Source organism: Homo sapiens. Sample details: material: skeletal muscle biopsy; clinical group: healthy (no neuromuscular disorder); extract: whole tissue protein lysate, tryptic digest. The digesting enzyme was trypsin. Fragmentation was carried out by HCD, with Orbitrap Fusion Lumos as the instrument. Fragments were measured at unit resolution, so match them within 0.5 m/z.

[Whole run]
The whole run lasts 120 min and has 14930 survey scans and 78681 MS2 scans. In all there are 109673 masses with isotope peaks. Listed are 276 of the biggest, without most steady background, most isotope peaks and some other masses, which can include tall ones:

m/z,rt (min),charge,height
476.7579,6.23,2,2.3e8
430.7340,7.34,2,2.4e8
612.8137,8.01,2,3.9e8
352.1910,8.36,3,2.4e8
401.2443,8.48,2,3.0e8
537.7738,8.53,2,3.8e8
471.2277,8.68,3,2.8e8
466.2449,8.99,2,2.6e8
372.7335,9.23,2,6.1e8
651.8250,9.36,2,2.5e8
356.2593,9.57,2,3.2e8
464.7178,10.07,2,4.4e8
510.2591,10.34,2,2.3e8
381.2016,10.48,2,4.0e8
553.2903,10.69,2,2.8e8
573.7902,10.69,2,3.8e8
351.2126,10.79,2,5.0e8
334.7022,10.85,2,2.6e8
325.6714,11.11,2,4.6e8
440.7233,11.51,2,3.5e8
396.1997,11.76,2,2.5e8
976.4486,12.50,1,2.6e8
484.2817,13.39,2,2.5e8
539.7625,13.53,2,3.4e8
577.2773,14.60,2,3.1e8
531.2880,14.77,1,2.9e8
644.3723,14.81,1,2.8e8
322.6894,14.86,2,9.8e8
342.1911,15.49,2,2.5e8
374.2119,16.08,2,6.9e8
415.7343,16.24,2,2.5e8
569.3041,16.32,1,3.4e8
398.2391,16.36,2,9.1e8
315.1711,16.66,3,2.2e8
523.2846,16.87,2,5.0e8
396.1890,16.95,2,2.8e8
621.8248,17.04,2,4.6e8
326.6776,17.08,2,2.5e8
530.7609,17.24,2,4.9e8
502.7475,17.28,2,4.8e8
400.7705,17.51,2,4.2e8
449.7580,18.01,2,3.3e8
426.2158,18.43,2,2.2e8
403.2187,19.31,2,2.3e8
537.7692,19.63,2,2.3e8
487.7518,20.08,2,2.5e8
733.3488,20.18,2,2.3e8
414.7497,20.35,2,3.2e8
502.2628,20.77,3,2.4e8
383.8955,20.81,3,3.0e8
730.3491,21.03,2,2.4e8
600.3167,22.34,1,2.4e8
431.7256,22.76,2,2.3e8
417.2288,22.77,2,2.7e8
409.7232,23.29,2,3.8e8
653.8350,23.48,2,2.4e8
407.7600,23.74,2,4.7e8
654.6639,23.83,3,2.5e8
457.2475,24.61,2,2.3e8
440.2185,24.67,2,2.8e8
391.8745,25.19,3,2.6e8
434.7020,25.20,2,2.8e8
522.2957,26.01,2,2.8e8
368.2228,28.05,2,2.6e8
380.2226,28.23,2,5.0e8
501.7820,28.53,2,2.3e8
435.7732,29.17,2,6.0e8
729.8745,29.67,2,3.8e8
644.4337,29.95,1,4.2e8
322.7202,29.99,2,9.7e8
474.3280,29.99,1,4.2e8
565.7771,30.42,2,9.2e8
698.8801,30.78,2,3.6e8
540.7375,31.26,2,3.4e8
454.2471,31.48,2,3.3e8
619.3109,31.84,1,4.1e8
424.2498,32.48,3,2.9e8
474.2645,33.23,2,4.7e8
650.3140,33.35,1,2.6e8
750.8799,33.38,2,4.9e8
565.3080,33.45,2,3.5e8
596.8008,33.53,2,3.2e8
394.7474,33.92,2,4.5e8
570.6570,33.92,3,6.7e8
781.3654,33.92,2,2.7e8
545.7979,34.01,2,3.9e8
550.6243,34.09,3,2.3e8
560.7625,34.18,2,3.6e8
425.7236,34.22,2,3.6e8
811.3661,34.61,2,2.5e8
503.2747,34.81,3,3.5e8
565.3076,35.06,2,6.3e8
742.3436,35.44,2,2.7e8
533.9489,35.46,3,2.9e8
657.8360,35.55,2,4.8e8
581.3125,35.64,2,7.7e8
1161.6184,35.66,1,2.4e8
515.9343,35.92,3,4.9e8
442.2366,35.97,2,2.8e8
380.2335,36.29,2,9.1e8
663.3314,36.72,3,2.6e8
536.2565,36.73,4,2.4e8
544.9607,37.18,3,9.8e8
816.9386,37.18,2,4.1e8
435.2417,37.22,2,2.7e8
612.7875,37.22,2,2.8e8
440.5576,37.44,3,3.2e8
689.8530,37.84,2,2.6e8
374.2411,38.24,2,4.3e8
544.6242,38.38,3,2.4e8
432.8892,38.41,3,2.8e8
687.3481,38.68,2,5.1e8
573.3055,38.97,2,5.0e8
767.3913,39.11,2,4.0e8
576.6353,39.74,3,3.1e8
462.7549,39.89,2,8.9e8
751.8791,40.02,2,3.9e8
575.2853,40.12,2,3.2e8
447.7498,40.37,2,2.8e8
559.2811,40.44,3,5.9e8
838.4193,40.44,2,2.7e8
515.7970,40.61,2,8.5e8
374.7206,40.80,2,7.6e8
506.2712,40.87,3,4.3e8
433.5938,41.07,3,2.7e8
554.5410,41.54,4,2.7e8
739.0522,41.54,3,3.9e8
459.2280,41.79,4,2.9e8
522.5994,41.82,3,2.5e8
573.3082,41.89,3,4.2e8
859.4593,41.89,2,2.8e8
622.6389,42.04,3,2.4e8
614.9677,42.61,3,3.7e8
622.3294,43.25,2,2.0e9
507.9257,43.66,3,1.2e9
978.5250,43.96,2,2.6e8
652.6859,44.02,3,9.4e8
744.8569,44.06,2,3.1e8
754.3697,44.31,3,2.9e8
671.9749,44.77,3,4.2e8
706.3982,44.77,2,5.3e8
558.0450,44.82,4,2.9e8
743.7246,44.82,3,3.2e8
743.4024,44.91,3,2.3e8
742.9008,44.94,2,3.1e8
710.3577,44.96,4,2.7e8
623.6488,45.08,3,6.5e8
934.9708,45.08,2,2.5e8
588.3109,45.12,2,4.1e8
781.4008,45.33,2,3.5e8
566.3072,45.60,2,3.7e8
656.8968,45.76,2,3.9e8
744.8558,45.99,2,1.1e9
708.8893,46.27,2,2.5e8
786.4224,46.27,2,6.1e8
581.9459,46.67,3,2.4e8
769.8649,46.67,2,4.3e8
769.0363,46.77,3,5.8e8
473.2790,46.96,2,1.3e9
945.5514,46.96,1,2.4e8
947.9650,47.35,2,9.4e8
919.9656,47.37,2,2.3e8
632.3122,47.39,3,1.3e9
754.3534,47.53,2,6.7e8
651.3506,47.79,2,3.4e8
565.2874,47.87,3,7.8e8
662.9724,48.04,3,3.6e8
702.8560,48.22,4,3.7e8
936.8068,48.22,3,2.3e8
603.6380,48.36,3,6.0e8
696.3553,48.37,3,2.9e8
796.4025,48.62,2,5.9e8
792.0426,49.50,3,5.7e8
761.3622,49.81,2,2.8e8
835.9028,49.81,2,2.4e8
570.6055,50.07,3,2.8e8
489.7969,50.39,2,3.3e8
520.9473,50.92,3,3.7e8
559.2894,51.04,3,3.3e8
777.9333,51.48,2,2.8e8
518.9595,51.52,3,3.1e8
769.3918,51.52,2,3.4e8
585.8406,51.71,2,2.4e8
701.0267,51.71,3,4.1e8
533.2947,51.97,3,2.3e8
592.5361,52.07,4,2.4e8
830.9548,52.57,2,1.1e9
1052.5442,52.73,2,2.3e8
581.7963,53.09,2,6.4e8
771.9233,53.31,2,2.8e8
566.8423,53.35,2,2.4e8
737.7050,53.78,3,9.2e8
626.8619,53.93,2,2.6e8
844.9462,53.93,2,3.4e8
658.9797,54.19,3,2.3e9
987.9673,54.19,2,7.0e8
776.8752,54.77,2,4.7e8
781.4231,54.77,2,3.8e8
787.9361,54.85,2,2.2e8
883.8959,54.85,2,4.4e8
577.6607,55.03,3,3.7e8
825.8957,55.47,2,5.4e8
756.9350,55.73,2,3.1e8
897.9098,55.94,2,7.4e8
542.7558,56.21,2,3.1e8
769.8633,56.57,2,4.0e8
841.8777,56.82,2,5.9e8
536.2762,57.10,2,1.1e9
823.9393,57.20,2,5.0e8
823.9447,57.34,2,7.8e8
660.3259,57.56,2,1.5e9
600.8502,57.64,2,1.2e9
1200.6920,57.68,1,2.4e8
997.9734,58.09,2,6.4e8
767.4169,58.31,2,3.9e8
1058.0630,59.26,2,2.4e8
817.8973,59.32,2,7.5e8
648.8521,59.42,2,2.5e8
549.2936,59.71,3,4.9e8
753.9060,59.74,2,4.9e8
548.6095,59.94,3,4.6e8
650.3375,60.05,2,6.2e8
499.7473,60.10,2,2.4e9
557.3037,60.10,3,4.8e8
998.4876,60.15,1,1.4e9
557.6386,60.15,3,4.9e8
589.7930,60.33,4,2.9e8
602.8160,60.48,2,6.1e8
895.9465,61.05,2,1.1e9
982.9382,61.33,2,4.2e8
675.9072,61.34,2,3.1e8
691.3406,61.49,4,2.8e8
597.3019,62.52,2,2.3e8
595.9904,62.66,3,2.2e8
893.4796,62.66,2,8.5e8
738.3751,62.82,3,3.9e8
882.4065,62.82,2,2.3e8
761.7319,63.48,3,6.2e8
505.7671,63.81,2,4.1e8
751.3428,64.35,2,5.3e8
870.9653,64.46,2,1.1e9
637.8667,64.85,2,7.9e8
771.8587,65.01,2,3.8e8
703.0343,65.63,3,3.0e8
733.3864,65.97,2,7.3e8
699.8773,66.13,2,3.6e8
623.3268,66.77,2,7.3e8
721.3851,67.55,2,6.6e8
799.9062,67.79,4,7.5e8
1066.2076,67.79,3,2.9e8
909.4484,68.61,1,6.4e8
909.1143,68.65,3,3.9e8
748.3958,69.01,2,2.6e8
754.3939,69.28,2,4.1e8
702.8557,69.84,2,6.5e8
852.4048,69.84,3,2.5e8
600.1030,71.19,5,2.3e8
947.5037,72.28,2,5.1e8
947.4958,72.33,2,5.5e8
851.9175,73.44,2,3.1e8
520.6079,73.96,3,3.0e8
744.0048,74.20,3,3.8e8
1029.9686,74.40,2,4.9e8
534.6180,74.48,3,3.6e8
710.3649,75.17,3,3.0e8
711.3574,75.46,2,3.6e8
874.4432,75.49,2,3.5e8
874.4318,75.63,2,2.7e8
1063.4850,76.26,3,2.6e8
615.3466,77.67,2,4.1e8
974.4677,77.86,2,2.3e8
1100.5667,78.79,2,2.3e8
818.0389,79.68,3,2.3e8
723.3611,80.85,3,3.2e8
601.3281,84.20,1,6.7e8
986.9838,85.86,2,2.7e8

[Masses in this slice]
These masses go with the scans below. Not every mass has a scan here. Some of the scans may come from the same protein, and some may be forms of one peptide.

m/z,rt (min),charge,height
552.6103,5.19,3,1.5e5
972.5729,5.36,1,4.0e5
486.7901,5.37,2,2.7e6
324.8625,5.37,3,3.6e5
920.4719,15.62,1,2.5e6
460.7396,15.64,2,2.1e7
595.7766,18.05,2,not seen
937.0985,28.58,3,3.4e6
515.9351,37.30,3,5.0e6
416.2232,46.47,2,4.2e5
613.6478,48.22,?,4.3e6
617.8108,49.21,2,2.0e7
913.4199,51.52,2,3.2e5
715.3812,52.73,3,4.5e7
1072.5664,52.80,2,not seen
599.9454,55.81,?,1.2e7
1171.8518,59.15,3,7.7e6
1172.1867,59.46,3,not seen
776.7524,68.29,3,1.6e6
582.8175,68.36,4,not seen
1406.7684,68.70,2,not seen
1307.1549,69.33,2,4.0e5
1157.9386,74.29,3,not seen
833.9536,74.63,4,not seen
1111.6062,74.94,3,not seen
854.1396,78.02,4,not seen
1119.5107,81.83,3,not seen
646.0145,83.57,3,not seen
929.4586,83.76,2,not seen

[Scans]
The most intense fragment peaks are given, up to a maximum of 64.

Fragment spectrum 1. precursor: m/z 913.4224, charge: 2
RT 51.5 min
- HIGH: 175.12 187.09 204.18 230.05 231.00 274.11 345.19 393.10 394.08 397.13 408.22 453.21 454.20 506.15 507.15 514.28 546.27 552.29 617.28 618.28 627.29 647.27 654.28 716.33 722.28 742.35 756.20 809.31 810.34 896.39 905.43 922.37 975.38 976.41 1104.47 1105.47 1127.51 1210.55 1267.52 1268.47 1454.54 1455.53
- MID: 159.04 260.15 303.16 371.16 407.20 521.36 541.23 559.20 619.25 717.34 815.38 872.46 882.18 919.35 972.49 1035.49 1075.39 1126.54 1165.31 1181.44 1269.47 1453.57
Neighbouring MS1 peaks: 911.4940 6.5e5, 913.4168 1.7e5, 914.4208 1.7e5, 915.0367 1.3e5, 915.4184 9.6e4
What each peak is: 204.18: y2 +GK | 303.16: y3 +V | 546.27: y5 +NE | 617.28: y6 +A | 716.33: y7 +V | 815.38: y8 +V | 408.22: y8^2 | 975.38: y9 +C(+57.02) | 1104.47: y10 +E | 1267.52: y11 +Y | 1453.57: y13 +GE | 159.04: b2 +SA | 274.11: b3 +D | 559.20: b6 +VGE | 722.28: b7 +Y | 187.09: y2-NH3 | 541.23: b6-H2O | 345.19: a4 | 1181.44: a11 | 618.28: y6 isotope | 717.34: y7 isotope
Ranking:
1) SADVGEYEC(+57.02)VVANEVGK | near certain, 99%
From: Titin (TTN, Q8WZ42)

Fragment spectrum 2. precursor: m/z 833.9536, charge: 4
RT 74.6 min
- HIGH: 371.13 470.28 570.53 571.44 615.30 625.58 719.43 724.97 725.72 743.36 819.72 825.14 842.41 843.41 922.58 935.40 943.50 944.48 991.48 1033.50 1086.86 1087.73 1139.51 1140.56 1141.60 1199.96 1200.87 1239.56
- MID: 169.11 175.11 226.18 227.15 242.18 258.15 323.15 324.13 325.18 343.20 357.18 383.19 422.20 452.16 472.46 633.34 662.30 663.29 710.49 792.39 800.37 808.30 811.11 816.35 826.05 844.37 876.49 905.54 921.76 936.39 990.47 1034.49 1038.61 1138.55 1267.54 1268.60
What each peak is: 175.11: y1 +R | 343.20: y3 +PA | 615.30: y6 +SGK | 743.36: y7 +Q | 842.41: y8 +V | 943.50: y9 +T | 472.46: y9^2 | 1139.51: y11 +PV | 570.53: y11^2 | 1267.54: y12 +Q | 819.72: y15^2 +QEL | 876.49: y16^2 +L | 1086.86: y20^2 | 724.97: y20^3 | 800.37: y22^3 +PE | 935.40: b9 | 792.39: b15^2 | 1033.50: b19^2 | 357.18: b4-H2O | 470.28: b5-H2O | 633.34: b6-H2O | 936.39: b9 isotope | 944.48: y9 isotope | 1140.56: y11 isotope | 1268.60: y12 isotope
Ranking:
1) SSVTLYVNAPEPPQVLQELQPVTVQSGKPAR | very likely, 90%
From: Titin (TTN, Q8WZ42)

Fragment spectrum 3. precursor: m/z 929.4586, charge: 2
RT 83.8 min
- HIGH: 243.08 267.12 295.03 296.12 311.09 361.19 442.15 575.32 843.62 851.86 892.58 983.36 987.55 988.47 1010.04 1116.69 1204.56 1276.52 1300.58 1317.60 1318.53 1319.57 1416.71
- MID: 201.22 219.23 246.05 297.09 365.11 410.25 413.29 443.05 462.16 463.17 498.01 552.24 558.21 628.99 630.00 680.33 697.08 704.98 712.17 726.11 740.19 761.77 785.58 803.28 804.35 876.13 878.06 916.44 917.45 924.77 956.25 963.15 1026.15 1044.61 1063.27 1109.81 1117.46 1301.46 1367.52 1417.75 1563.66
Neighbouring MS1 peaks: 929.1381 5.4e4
What each peak is: 246.05: y2 +VK | 361.19: y3 +D | 462.16: y4 +T | 575.32: y5 +I | 803.28: y7 +LD | 916.44: y8 +I | 987.55: y9 +A | 1116.69: y10 +E | 1317.60: y12 +NS | 1416.71: y13 +V | 1563.66: y14 +F | 295.03: b2 +MY | 442.15: b3 +F | 267.12: a2 | 443.05: b3 isotope | 917.45: y8 isotope | 1318.53: y12 isotope | 1417.75: y13 isotope
Ranking:
1) MYFVNSEAILDITDVK | very likely, 90%
From: Titin (TTN, Q8WZ42)

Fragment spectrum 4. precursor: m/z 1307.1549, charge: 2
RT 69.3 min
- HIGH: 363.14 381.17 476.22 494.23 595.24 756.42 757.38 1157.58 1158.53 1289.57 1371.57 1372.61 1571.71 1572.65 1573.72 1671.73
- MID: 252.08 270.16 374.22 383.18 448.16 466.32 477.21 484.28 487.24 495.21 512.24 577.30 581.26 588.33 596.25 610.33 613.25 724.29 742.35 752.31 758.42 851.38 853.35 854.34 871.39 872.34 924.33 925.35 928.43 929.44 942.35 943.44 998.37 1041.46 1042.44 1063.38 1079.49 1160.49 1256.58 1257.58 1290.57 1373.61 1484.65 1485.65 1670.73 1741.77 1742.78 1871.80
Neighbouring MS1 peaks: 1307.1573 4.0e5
What each peak is: 374.22: y3 +QVK | 487.24: y4 +L | 588.33: y5 +T | 756.42: y7 +PA | 928.43: y9 +GD | 1158.53: y11 +TQ(+0.98) | 1257.58: y12 +V | 1372.61: y13 +D | 1485.65: y14 +I | 1572.65: y15 +S | 1671.73: y16 +V | 1871.80: y18 +EA | 512.24: b5 | 613.25: b6 +T | 742.35: b7 +E | 942.35: b9 +EA | 1041.46: b10 +V | 381.17: b4-H2O | 494.23: b5-H2O | 595.24: b6-H2O | 724.29: b7-H2O | 853.35: b8-H2O | 924.33: b9-H2O | 270.16: a3 | 484.28: a5 | 871.39: y8 or b8 | 1742.78: b17 or y17 | 495.21: b5-H2O isotope | 757.38: y7 isotope | 943.44: b9 isotope | 1042.44: b10 isotope | 1373.61: y13 isotope | 1573.72: y15 isotope
Ranking:
1) EPATITEEAVSIDVTQ(+0.98)GDPATLQVK | long shot, 30%
2) something unlisted | likely, 70%
From: Titin (TTN, Q8WZ42), if the peptide is right

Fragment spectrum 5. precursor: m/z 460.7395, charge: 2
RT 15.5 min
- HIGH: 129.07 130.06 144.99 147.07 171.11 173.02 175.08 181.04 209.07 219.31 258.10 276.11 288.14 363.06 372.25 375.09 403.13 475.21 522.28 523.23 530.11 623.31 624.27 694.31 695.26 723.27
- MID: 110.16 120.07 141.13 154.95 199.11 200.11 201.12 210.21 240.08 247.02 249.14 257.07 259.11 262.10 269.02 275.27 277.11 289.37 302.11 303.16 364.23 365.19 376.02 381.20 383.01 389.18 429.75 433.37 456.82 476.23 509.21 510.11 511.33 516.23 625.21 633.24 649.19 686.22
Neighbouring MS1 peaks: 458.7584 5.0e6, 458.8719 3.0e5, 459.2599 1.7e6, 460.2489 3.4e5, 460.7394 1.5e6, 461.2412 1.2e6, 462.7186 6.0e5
What each peak is: 147.07: y1 +K | 276.11: y2 +E | 375.09: y3 +V | 522.28: y4 +F | 623.31: y5 +T | 694.31: y6 +A | 129.07: y1-H2O | 209.07: b2-H2O | 381.20: b4-H2O | 199.11: a2 | 120.07: Imm-F
Ranking:
1) EPATFVEK | near certain, 99%
From: Titin (TTN, Q8WZ42)

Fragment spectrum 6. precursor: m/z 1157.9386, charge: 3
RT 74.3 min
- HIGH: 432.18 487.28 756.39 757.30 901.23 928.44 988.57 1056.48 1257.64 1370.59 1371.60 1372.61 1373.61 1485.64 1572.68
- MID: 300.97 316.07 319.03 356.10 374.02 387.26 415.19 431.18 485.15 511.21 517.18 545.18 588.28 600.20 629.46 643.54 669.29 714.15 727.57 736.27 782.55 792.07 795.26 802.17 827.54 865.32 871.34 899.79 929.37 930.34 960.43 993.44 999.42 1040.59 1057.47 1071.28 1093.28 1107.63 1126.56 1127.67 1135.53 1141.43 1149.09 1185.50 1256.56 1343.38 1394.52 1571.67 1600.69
What each peak is: 374.02: y3 +QVK | 487.28: y4 +L | 588.28: y5 +T | 756.39: y7 +PA | 928.44: y9 +GD | 1056.48: y10 +Q | 1256.56: y12 +VT | 1371.60: y13 +D | 1571.67: y15 +SI | 1107.63: y21^2 | 319.03: b3 +C(+57.02)SA | 432.18: b4 +L | 545.18: b5 +L | 988.57: b9 | 1257.64: b12 +PAT | 629.46: b12^2 | 736.27: b14^2 +IT | 1600.69: b15 +E | 865.32: b16^2 +E | 300.97: b3-H2O | 517.18: a5 | 960.43: a9 | 871.34: y8 or y17^2 | 1370.59: b13 or y26^2 | 757.30: y7 isotope | 929.37: y9 isotope | 1057.47: y10 isotope | 1372.61: y13 isotope
Ranking:
1) C(+57.02)SALLSVKEPATITEEAVSIDVTQGDPATLQVK picked at isotope +1 | very likely, 90%
From: Titin (TTN, Q8WZ42)

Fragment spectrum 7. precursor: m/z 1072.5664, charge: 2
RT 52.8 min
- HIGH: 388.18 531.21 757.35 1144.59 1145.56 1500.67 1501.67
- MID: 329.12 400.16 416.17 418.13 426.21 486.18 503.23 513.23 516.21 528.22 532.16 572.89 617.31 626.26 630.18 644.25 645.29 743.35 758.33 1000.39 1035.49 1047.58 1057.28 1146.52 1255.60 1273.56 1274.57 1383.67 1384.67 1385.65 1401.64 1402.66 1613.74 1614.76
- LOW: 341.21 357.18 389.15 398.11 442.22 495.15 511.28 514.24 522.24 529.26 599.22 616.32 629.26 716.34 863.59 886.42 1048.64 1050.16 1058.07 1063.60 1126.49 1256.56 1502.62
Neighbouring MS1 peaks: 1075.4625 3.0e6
What each peak is: 388.18: y4 | 516.21: y5 +K | 617.31: y6 +T | 716.34: y7 +V | 863.59: y8 +F | 1047.58: y10 +PS | 1144.59: y11 +P | 572.89: y11^2 | 1273.56: y12 +E | 1401.64: y13 +Q | 1500.67: y14 +V | 1613.74: y15 +I | 418.13: b5 | 531.21: b6 +L | 644.25: b7 +I | 743.35: b8 +V | 1000.39: b10 +QE | 599.22: y6-H2O | 1126.49: y11-H2O | 1255.60: y12-H2O | 1383.67: y13-H2O | 1384.67: y13-NH3 | 329.12: b4-H2O | 400.16: b5-H2O | 513.23: b6-H2O | 626.26: b7-H2O | 503.23: a6 | 616.32: a7 | 1063.60: precursor-H2O^2 | 389.15: y4 isotope | 514.24: b6-H2O isotope | 532.16: b6 isotope | 645.29: b7 isotope | 1048.64: y10 isotope | 1145.56: y11 isotope | 1274.57: y12 isotope | 1385.65: y13-NH3 isotope | 1402.66: y13 isotope | 1501.67: y14 isotope | 1614.76: y15 isotope
Ranking:
1) DSSGALIVQEPPSFVTKPGSK | near certain, 99%
From: Titin (TTN, Q8WZ42)

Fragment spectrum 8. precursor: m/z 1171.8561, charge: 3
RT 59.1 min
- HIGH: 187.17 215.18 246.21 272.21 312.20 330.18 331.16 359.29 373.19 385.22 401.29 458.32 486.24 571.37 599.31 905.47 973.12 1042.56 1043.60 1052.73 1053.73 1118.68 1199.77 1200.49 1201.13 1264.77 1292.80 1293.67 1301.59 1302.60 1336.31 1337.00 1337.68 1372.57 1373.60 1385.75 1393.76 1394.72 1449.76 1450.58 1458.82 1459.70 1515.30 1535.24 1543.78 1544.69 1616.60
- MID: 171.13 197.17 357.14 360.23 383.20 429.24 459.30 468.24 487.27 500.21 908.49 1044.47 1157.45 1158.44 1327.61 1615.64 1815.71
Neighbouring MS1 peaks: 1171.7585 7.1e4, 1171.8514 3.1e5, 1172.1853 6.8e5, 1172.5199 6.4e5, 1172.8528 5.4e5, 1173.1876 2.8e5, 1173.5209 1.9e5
What each peak is: 246.21: y2 +VK | 359.29: y3 +I | 458.32: y4 +V | 373.19: y7^2 +SSI | 905.47: y8 +C(+57.02) | 1042.56: y9 +H | 1301.59: y12 +GSD | 1372.57: y13 +A | 1052.73: y19^2 | 1199.77: y21^2 +YM | 1292.80: y23^2 +GE | 1336.31: y24^2 +S | 1393.76: y25^2 +D | 215.18: b2 +LT | 330.18: b3 +D | 429.24: b4 +V | 486.24: b5 +G | 599.31: b6 +I | 1043.60: y19-H2O^2 | 197.17: b2-H2O | 312.20: b3-H2O | 468.24: b5-H2O | 187.17: a2 | 401.29: a4 | 571.37: y5 or a6 | 459.30: y4 isotope | 487.27: b5 isotope | 1302.60: y12 isotope | 1373.60: y13 isotope
Ranking:
1) LTDVGIEDSGEYMC(+57.02)EAQNEAGSDHC(+57.02)SSIVIVK | near certain, 99%
From: Titin (TTN, Q8WZ42)

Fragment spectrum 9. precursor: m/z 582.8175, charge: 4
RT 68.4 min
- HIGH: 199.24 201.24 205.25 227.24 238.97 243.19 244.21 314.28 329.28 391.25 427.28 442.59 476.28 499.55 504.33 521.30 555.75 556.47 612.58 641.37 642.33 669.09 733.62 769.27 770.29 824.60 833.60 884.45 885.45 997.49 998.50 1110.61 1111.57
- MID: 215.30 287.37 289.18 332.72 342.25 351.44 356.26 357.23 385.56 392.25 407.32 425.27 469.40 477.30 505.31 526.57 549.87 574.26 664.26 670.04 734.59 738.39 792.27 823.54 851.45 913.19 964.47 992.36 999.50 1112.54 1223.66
What each peak is: 407.32: y3 +FIK | 641.37: y5 +PH | 884.45: y7 +DK | 997.49: y8 +I | 499.55: y8^2 | 1110.61: y9 +I | 1223.66: y10 +I | 612.58: y10^2 | 669.09: y11^2 +L | 733.62: y12^2 +E | 913.19: y15^2 +C(+57.02)QA | 205.25: b2 +FG | 391.25: b4 +AD | 504.33: b5 +I | 664.26: b6 +C(+57.02) | 792.27: b7 +Q | 992.36: b9 +AE | 243.19: y2-NH3 | 555.75: y14^3 or y9^2 | 769.27: y6 or y13^2 | 392.25: b4 isotope | 505.31: b5 isotope | 642.33: y5 isotope | 885.45: y7 isotope | 998.50: y8 isotope | 1111.57: y9 isotope
Ranking:
1) FGADIC(+57.02)QAELIIIDKPHFIK | near certain, 99%
From: Titin (TTN, Q8WZ42)

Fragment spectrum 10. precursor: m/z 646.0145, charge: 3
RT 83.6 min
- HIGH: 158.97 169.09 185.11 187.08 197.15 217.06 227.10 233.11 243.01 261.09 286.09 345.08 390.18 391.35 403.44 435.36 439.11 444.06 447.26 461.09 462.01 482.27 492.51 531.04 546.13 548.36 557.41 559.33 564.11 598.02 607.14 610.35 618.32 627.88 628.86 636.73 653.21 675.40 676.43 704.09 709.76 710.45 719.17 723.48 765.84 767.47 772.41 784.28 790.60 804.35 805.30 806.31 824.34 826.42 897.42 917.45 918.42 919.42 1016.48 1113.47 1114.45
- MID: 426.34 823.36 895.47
What each peak is: 461.09: y3 +WQK | 675.40: y5 +TI | 804.35: y6 +E | 917.45: y7 +I | 1016.48: y8 +V | 1113.47: y9 +P | 557.41: y9^2 | 636.73: y11^2 +GT | 261.09: b2 +FI | 564.11: b5 +CTV | 823.36: b8 +TGT | 548.36: y9-H2O^2 | 243.01: b2-H2O | 233.11: a2 | 895.47: b16^2 or y16^2 | 158.97: Imm-W | 918.42: y7 isotope | 1114.45: y9 isotope
Ranking:
1) FICTVTGTPVIETIWQK | near certain, 99%
From: Titin (TTN, Q8WZ42)

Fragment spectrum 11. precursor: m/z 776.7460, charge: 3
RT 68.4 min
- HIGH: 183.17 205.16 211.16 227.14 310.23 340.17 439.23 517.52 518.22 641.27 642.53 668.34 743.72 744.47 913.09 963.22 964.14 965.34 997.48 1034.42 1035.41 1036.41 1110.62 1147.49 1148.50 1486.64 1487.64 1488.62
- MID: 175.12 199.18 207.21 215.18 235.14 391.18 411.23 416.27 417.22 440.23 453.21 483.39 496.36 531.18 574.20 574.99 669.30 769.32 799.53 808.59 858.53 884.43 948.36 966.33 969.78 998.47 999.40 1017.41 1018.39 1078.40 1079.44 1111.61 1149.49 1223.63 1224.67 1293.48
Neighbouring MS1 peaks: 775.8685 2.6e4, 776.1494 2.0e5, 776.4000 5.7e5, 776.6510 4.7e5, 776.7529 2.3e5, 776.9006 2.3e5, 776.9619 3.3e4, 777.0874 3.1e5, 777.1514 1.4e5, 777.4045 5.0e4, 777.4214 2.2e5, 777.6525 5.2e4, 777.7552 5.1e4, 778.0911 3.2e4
Same neutral mass as scan 9, at another charge and at about the same time. Shared peaks include that scan's b2, b4, y5, y7, y8, y9, y10 and y15^2.
What each peak is: 641.27: y5 | 884.43: y7 +DK | 997.48: y8 +I | 1110.62: y9 +I | 1223.63: y10 +I | 913.09: y15^2 | 969.78: y16^2 +I | 205.16: b2 +FG | 391.18: b4 +AD | 769.32: y6 or y13^2 | 998.47: y8 isotope | 1111.61: y9 isotope | 1224.67: y10 isotope
Ranking:
1) FGADIC(+57.02)QAELIIIDKPHFIK | very likely, 90%
From: Titin (TTN, Q8WZ42)

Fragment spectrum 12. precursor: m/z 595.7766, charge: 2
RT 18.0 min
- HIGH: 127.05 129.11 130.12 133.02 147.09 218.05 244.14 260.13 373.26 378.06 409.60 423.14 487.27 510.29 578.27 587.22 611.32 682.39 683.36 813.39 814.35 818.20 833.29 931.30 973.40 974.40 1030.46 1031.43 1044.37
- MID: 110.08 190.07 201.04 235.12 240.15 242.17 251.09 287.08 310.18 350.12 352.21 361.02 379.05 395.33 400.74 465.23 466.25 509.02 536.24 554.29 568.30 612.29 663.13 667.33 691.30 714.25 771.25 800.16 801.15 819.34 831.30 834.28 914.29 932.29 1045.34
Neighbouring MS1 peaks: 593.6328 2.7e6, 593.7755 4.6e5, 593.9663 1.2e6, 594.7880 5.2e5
What each peak is: 147.09: y1 +K | 260.13: y2 +L | 373.26: y3 +L | 510.29: y4 +H | 611.32: y5 +T | 682.39: y6 +A | 813.39: y7 +M | 973.40: y8 +C(+57.02) | 487.27: y8^2 | 1030.46: y9 +G | 218.05: b2 +C(+57.02)G | 378.06: b3 +C(+57.02) | 509.02: b4 +M | 818.20: b7 +ATH | 409.60: b7^2 | 931.30: b8 +L | 466.25: b8^2 | 1044.37: b9 +L | 129.11: y1-H2O | 242.17: y2-H2O | 663.13: b6-H2O | 800.16: b7-H2O | 133.02: a1 | 190.07: a2 | 350.12: a3 | 110.08: Imm-H | 379.05: b3 isotope | 612.29: y5 isotope | 683.36: y6 isotope | 814.35: y7 isotope | 819.34: b7 isotope | 932.29: b8 isotope | 974.40: y8 isotope | 1031.43: y9 isotope | 1045.34: b9 isotope
Ranking:
1) C(+57.02)GC(+57.02)MATHLLK | near certain, 99%
From: Titin (TTN, Q8WZ42)

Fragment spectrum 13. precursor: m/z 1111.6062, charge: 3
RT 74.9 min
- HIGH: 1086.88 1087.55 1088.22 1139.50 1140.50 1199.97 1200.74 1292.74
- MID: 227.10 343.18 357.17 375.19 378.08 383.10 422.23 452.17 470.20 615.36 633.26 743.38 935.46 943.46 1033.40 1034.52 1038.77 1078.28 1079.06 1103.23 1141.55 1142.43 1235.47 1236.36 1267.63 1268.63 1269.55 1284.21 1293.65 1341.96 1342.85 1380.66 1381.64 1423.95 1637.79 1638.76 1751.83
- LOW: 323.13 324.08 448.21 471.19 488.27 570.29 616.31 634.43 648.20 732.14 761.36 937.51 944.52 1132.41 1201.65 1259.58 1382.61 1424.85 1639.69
The same neutral mass as scan 2, at another charge and at about the same time. Recurring here: that scan's y3, y6, y7, y9, y11, y11^2, y12 and y20^2.
What each peak is: 343.18: y3 +PAR | 615.36: y6 +SGK | 743.38: y7 +Q | 943.46: y9 +TV | 1139.50: y11 +PV | 570.29: y11^2 | 1267.63: y12 +Q | 1380.66: y13 +L | 1637.79: y15 +QE | 1086.88: y20^2 | 1199.97: y22^2 +PE | 1235.47: y23^2 +A | 1341.96: y25^2 +VN | 375.19: b4 | 488.27: b5 +L | 935.46: b9 | 1033.40: b19^2 | 357.17: b4-H2O | 470.20: b5-H2O | 633.26: b6-H2O | 944.52: y9 isotope | 1381.64: y13 isotope
Ranking:
1) SSVTLYVNAPEPPQVLQELQPVTVQSGKPAR | near certain, 99%
From: Titin (TTN, Q8WZ42)

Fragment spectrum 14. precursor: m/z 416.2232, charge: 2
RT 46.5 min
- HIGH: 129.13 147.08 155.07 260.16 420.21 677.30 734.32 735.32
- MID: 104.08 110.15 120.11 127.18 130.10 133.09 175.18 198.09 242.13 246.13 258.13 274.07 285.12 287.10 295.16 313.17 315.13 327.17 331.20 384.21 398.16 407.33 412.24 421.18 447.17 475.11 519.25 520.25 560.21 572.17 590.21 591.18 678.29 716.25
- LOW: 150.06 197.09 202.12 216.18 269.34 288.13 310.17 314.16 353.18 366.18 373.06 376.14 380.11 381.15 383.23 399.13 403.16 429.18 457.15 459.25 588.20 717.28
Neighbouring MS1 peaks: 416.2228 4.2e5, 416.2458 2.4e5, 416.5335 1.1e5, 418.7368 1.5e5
What each peak is: 147.08: y1 +K | 260.16: y2 +L | 420.21: y3 +C(+57.02) | 519.25: y4 +V | 590.21: y5 +A | 677.30: y6 +S | 734.32: y7 +G | 155.07: b2 +PG | 242.13: b3 +S | 313.17: b4 +A | 412.24: b5 +V | 572.17: b6 +C(+57.02) | 129.13: y1-H2O | 403.16: y3-NH3 | 295.16: b4-H2O | 127.18: a2 | 285.12: a4 | 384.21: a5 | 407.33: precursor-H2O^2 | 421.18: y3 isotope | 520.25: y4 isotope | 591.18: y5 isotope | 678.29: y6 isotope | 735.32: y7 isotope
Ranking:
1) PGSAVC(+57.02)LK | near certain, 99%
From: Titin (TTN, Q8WZ42)

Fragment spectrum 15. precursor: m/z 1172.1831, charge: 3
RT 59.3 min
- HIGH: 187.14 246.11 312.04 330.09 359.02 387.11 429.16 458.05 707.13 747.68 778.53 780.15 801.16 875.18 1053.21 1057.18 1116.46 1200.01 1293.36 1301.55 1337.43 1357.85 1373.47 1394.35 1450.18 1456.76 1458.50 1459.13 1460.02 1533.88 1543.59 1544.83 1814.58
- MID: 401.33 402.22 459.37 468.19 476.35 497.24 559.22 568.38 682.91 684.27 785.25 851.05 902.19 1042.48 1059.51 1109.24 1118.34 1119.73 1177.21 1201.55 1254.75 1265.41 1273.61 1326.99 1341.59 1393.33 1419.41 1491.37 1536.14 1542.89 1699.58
Compared with scan 8, this peptide measures about 0.98 Da heavier. The peaks in common include that scan's b3, b4, y2, y9, y12, y19^2 and y21^2.
What each peak is: 246.11: y2 +VK | 1042.48: y9 | 1301.55: y12 +GSD | 1053.21: y19^2 | 1118.34: y20^2 +M | 1200.01: y21^2 +Y | 1293.36: y23^2 +GE | 1394.35: y25^2 +DS | 1458.50: y26^2 +E | 1543.59: y28^2 +GI | 330.09: b3 +LTD | 429.16: b4 +V | 1116.46: b11 | 1699.58: b15 | 312.04: b3-H2O | 468.19: b5-H2O | 187.14: a2
Ranking:
1) LTDVGIEDSGEYMC(+57.02)EAQN(+0.98)EAGSDHC(+57.02)SSIVIVK | toss-up, 50%
2) LTDVGIEDSGEYMC(+57.02)EAQ(+0.98)NEAGSDHC(+57.02)SSIVIVK | long shot, 30%
3) something unlisted | long shot, 20%
From: Titin (TTN, Q8WZ42), if the peptide is right

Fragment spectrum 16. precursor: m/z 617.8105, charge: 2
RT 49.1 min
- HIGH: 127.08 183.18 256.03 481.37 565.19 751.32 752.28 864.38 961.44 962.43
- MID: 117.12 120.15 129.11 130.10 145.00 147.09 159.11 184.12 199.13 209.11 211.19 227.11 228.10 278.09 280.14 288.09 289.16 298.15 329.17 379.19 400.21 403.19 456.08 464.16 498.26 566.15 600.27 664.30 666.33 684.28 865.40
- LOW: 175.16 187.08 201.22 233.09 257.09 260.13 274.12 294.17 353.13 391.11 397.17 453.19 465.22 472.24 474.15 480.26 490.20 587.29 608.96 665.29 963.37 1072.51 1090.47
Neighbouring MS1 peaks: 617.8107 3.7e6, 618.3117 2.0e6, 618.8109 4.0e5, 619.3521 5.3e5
What each peak is: 147.09: y1 +K | 278.09: y2 +M | 464.16: y3 +W | 565.19: y4 +T | 664.30: y5 +V | 751.32: y6 +S | 864.38: y7 +I | 961.44: y8 +P | 481.37: y8^2 | 1090.47: y9 +E | 145.00: b2 +GS | 274.12: b3 +E | 129.11: y1-H2O | 130.10: y1-NH3 | 260.13: y2-H2O | 1072.51: y9-H2O | 127.08: b2-H2O | 256.03: b3-H2O | 353.13: b4-H2O | 117.12: a2 | 159.11: Imm-W | 465.22: y3 isotope | 566.15: y4 isotope | 665.29: y5 isotope | 752.28: y6 isotope | 865.40: y7 isotope | 962.43: y8 isotope
Ranking:
1) GSEPISVTWMK | near certain, 99%
From: Titin (TTN, Q8WZ42)

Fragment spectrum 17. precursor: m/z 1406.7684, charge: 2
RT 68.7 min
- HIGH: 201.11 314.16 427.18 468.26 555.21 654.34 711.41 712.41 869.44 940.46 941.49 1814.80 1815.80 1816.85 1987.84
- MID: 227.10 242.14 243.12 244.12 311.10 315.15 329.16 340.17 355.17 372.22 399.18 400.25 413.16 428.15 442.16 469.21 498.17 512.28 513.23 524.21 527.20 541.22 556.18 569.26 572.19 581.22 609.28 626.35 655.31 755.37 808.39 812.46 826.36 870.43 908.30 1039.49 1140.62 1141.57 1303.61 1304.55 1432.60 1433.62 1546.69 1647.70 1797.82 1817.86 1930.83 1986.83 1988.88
What each peak is: 244.12: y2 +PK | 372.22: y3 +K | 711.41: y6 +PEL | 812.46: y7 +T | 869.44: y8 +G | 940.46: y9 +A | 1039.49: y10 +V | 1140.62: y11 +T | 1303.61: y12 +Y | 1432.60: y13 +E | 1814.80: y17 | 201.11: b2 +AE | 314.16: b3 +L | 427.18: b4 +I | 555.21: b5 +Q | 654.34: b6 +V | 755.37: b7 +T | 826.36: b8 +A | 227.10: y2-NH3 | 355.17: y3-NH3 | 468.26: y4-NH3 | 1797.82: y17-NH3 | 808.39: b8-H2O | 399.18: a4 | 527.20: a5 | 626.35: a6 | 428.15: b4 isotope | 469.21: y4-NH3 isotope | 556.18: b5 isotope | 655.31: b6 isotope | 712.41: y6 isotope | 870.43: y8 isotope | 941.49: y9 isotope | 1433.62: y13 isotope
Ranking:
1) AELIQVTAGDPATLEYTVAGTPELKPK | very likely, 90%
From: Titin (TTN, Q8WZ42)

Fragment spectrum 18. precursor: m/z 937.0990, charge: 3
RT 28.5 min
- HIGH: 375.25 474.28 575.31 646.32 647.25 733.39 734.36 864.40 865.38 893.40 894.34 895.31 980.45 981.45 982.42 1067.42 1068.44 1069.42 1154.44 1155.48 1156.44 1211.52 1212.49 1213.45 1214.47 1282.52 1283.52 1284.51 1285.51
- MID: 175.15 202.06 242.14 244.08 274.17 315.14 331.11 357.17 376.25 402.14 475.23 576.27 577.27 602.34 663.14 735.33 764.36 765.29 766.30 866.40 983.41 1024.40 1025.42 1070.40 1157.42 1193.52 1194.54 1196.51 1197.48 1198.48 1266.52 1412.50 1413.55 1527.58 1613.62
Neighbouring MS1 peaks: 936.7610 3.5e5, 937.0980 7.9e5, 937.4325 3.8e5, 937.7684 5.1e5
What each peak is: 175.15: y1 +R | 274.17: y2 +V | 375.25: y3 +T | 474.28: y4 +V | 575.31: y5 +T | 646.32: y6 +A | 733.39: y7 +S | 893.40: y8 +C(+57.02) | 980.45: y9 +S | 1067.42: y10 +S | 1211.52: y12 +GS | 1282.52: y13 +A | 242.14: b2 +LK | 357.17: b3 +D | 602.34: b6 +SGT | 765.29: b7 +Y | 864.40: b8 +V | 1024.40: b9 +C(+57.02) | 1196.51: b11 +TA | 1283.52: b12 +S | 1193.52: y12-H2O | 1266.52: b12-NH3 | 1154.44: y11 or y22^2 | 766.30: b7 isotope | 1197.48: b11 isotope | 1284.51: b12 isotope
Ranking:
1) LKDSGTYVC(+57.02)TASNEAGSSSC(+57.02)SATVTVR picked at isotope +1 | likely, 80%
2) LKDSGTYVC(+57.02)TASN(+0.98)EAGSSSC(+57.02)SATVTVR | long shot, 5%
From: Titin (TTN, Q8WZ42)

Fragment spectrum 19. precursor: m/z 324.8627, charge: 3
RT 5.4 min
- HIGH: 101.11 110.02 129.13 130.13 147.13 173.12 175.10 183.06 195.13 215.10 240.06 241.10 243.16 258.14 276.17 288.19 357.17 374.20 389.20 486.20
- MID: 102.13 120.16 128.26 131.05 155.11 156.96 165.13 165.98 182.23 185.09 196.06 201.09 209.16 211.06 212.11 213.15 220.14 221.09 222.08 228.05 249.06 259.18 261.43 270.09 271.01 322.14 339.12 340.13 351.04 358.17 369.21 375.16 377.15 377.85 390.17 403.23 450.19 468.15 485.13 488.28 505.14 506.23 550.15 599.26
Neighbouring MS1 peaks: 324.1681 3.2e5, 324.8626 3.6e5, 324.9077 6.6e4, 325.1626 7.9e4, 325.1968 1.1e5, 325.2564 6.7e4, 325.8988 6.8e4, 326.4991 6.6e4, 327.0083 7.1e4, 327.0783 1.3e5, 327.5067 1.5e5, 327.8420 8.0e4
What each peak is: 147.13: y1 +K | 276.17: y2 +E | 389.20: y3 +I | 195.13: y3^2 | 488.28: y4 +V | 258.14: b2 +KE | 357.17: b3 +V | 243.16: b4^2 +Q | 129.13: y1-H2O | 101.11: a1 | 390.17: y3 isotope
Ranking:
1) KEVQVIEK | near certain, 99%
From: Titin (TTN, Q8WZ42)

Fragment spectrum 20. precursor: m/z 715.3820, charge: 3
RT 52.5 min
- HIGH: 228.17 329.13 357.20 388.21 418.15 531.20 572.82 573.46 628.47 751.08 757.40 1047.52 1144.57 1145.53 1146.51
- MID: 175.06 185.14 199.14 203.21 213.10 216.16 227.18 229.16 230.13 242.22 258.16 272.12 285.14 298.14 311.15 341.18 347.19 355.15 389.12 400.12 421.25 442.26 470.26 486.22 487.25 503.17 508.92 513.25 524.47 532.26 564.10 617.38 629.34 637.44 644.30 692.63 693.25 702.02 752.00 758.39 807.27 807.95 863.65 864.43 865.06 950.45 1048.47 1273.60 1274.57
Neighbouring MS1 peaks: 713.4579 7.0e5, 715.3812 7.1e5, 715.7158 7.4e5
Same neutral mass as scan 7, in a different charge state and at about the same time. The peaks in common include scan 7's b6, b7, y4, y6, y10, y11, y11^2 and y12.
What each peak is: 388.21: y4 | 617.38: y6 +TK | 950.45: y9 +SFV | 1047.52: y10 +P | 524.47: y10^2 | 1144.57: y11 +P | 572.82: y11^2 | 1273.60: y12 +E | 637.44: y12^2 | 751.08: y14^2 +VQ | 807.27: y15^2 +I | 347.19: b4 | 418.15: b5 +A | 531.20: b6 +L | 644.30: b7 +I | 628.47: y12-H2O^2 | 272.12: b3-H2O | 329.13: b4-H2O | 400.12: b5-H2O | 513.25: b6-H2O | 175.06: a2 | 503.17: a6 | 389.12: y4 isotope | 532.26: b6 isotope | 1048.47: y10 isotope | 1274.57: y12 isotope
Ranking:
1) DSSGALIVQEPPSFVTKPGSK | near certain, 99%
From: Titin (TTN, Q8WZ42)

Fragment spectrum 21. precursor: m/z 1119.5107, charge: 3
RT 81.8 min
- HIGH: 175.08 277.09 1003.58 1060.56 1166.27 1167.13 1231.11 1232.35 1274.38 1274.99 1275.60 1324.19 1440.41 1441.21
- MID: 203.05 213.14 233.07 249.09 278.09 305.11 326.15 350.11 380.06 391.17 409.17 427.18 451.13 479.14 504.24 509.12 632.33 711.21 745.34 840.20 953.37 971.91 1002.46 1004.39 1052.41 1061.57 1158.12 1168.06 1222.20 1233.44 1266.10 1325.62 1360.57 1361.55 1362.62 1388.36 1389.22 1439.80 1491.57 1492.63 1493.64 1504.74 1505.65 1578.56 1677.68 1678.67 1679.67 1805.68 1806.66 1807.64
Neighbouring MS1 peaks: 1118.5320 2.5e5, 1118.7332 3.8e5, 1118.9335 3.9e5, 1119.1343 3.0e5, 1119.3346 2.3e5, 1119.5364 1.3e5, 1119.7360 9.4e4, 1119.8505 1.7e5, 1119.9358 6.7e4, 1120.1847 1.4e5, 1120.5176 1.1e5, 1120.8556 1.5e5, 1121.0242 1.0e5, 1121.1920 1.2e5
What each peak is: 175.08: y1 +R | 391.17: y3 +TD | 504.24: y4 +I | 632.33: y5 +Q | 745.34: y6 +L | 1002.46: y8 +QE | 1360.57: y11 +KDD | 1491.57: y12 +M | 1677.68: y13 +W | 1805.68: y14 +Q | 953.37: y15^2 +V | 1003.58: y16^2 +T | 1166.27: y19^2 +PDI | 1274.38: y21^2 +SE | 1388.36: y23^2 +EV | 1439.80: y24^2 +C | 1052.41: y26^3 +FE | 203.05: b2 +AM | 350.11: b3 +F | 479.14: b4 +E | 711.21: b6 +CE | 840.20: b15^2 | 451.13: a4 | 1361.55: y11 isotope | 1492.63: y12 isotope | 1806.66: y14 isotope
Ranking:
1) AMFECEVSEPDITVQWMKDDQELQITDR | near certain, 99%
From: Titin (TTN, Q8WZ42)

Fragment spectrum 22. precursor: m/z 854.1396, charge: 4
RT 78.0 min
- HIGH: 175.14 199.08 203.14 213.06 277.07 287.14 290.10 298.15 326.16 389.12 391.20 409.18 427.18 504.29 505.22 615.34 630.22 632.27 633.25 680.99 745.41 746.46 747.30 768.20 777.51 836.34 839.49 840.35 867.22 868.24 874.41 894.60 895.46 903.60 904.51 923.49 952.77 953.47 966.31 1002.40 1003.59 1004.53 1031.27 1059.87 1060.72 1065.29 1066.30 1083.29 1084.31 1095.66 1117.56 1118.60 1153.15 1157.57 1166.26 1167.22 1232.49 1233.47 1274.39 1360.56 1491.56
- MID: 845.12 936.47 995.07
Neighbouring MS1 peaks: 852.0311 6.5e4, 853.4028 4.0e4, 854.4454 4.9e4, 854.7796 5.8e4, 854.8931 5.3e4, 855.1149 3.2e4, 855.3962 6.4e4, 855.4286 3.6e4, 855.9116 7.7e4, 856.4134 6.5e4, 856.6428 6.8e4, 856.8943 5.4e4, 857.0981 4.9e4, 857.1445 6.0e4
Relative to scan 21, the neutral mass is about 57.02 Da heavier. Recurring here: scan 21's y4, y5, y6, y8, y11, y16^2, y19^2 and y21^2. Shifted by that mass: that scan's b6 to 768.20.
What each peak is: 175.14: y1 +R | 290.10: y2 +D | 391.20: y3 +T | 504.29: y4 +I | 632.27: y5 +Q | 745.41: y6 +L | 874.41: y7 +E | 1002.40: y8 +Q | 1117.56: y9 +D | 1232.49: y10 +D | 1360.56: y11 +K | 680.99: y11^2 | 746.46: y12^2 +M | 839.49: y13^2 +W | 903.60: y14^2 +Q | 1003.59: y16^2 +TV | 1059.87: y17^2 +I | 1166.26: y19^2 +PD | 1274.39: y21^2 +SE | 203.14: b2 +AM | 768.20: b6 | 867.22: b7 +V | 1083.29: b9 +SE | 615.34: y5-NH3 | 952.77: y15^2 or b16-H2O^2 | 1491.56: b13-H2O or y12 | 505.22: y4 isotope | 633.25: y5 isotope | 868.24: b7 isotope | 1118.60: y9 isotope | 1233.47: y10 isotope
Ranking:
1) AMFEC(+57.02)EVSEPDITVQWMKDDQELQITDR | near certain, 99%
From: Titin (TTN, Q8WZ42)

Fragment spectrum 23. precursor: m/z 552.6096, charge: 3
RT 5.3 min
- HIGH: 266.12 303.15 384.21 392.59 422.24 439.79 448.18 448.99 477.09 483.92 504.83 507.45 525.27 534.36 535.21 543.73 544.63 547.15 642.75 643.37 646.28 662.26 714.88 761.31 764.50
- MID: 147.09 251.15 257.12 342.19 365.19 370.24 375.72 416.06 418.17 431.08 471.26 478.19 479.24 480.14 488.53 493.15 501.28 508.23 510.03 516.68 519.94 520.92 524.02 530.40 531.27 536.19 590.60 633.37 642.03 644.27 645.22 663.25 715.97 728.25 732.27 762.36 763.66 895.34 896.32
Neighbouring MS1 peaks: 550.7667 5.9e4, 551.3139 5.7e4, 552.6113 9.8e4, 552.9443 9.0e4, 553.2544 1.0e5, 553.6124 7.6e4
What each peak is: 147.09: y1 +K | 303.15: y2 +R | 418.17: y3 +D | 547.15: y4 +E | 662.26: y5 +D | 761.31: y6 +V | 525.27: y8^2 +C(+57.02)Q | 646.28: y10^2 +LE | 714.88: y11^2 +H | 477.09: y11^3 | 764.50: y12^2 +V | 365.19: b3 +KVH | 384.21: b6^2 +LEC(+57.02) | 895.34: b7 +Q | 448.18: b7^2 | 663.25: y5 isotope | 762.36: y6 isotope
Ranking:
1) KVHLEC(+57.02)QVDEDRK | near certain, 99%
From: Titin (TTN, Q8WZ42)

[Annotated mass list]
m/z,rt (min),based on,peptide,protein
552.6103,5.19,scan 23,KVHLEC(+57.02)QVDEDRK,TTN
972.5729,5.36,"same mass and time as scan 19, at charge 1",KEVQVIEK,TTN
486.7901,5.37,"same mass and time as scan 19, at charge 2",KEVQVIEK,TTN
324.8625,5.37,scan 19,KEVQVIEK,TTN
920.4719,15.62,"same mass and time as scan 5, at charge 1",EPATFVEK,TTN
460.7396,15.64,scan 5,EPATFVEK,TTN
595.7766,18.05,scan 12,C(+57.02)GC(+57.02)MATHLLK,TTN
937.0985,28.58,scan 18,LKDSGTYVC(+57.02)TASNEAGSSSC(+57.02)SATVTVR picked at isotope +1 (uncertain),TTN
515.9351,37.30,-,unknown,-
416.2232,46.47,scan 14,PGSAVC(+57.02)LK,TTN
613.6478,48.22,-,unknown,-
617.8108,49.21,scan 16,GSEPISVTWMK,TTN
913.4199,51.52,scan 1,SADVGEYEC(+57.02)VVANEVGK,TTN
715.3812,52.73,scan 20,DSSGALIVQEPPSFVTKPGSK,TTN
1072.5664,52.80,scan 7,DSSGALIVQEPPSFVTKPGSK,TTN
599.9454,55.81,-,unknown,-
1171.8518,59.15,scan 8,LTDVGIEDSGEYMC(+57.02)EAQNEAGSDHC(+57.02)SSIVIVK,TTN
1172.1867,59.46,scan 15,LTDVGIEDSGEYMC(+57.02)EAQN(+0.98)EAGSDHC(+57.02)SSIVIVK (uncertain),"TTN, if the peptide is right"
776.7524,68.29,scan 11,FGADIC(+57.02)QAELIIIDKPHFIK,TTN
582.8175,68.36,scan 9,FGADIC(+57.02)QAELIIIDKPHFIK,TTN
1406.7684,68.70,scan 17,AELIQVTAGDPATLEYTVAGTPELKPK,TTN
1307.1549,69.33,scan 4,EPATITEEAVSIDVTQ(+0.98)GDPATLQVK (only a guess),"TTN, if the peptide is right"
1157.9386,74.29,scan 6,C(+57.02)SALLSVKEPATITEEAVSIDVTQGDPATLQVK picked at isotope +1,TTN
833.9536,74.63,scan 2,SSVTLYVNAPEPPQVLQELQPVTVQSGKPAR,TTN
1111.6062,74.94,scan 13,SSVTLYVNAPEPPQVLQELQPVTVQSGKPAR,TTN
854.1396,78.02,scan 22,AMFEC(+57.02)EVSEPDITVQWMKDDQELQITDR,TTN
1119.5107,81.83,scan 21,AMFECEVSEPDITVQWMKDDQELQITDR,TTN
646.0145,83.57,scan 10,FICTVTGTPVIETIWQK,TTN
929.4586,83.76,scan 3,MYFVNSEAILDITDVK,TTN

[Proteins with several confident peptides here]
- Scans 1, 2, 3, 5, 6, 7, 8, 9, 10, 11, 12, 13, 14, 16, 17, 18, 19, 20, 21, 22 and 23: 17 peptides of Titin (TTN, Q8WZ42). These scans cover residues 3075-3102, 3154-3161, 3227-3257, 4497-4513, 4556-4575, 4587-4599, 4635-4661, 4713-4728, 4822-4848, 4876-4886, 4950-4976, 5122-5142, 5146-5153, 5224-5231, 5286-5317 and 5496-5528 of its 34350 residues. Scans 4 and 15 may belong here too.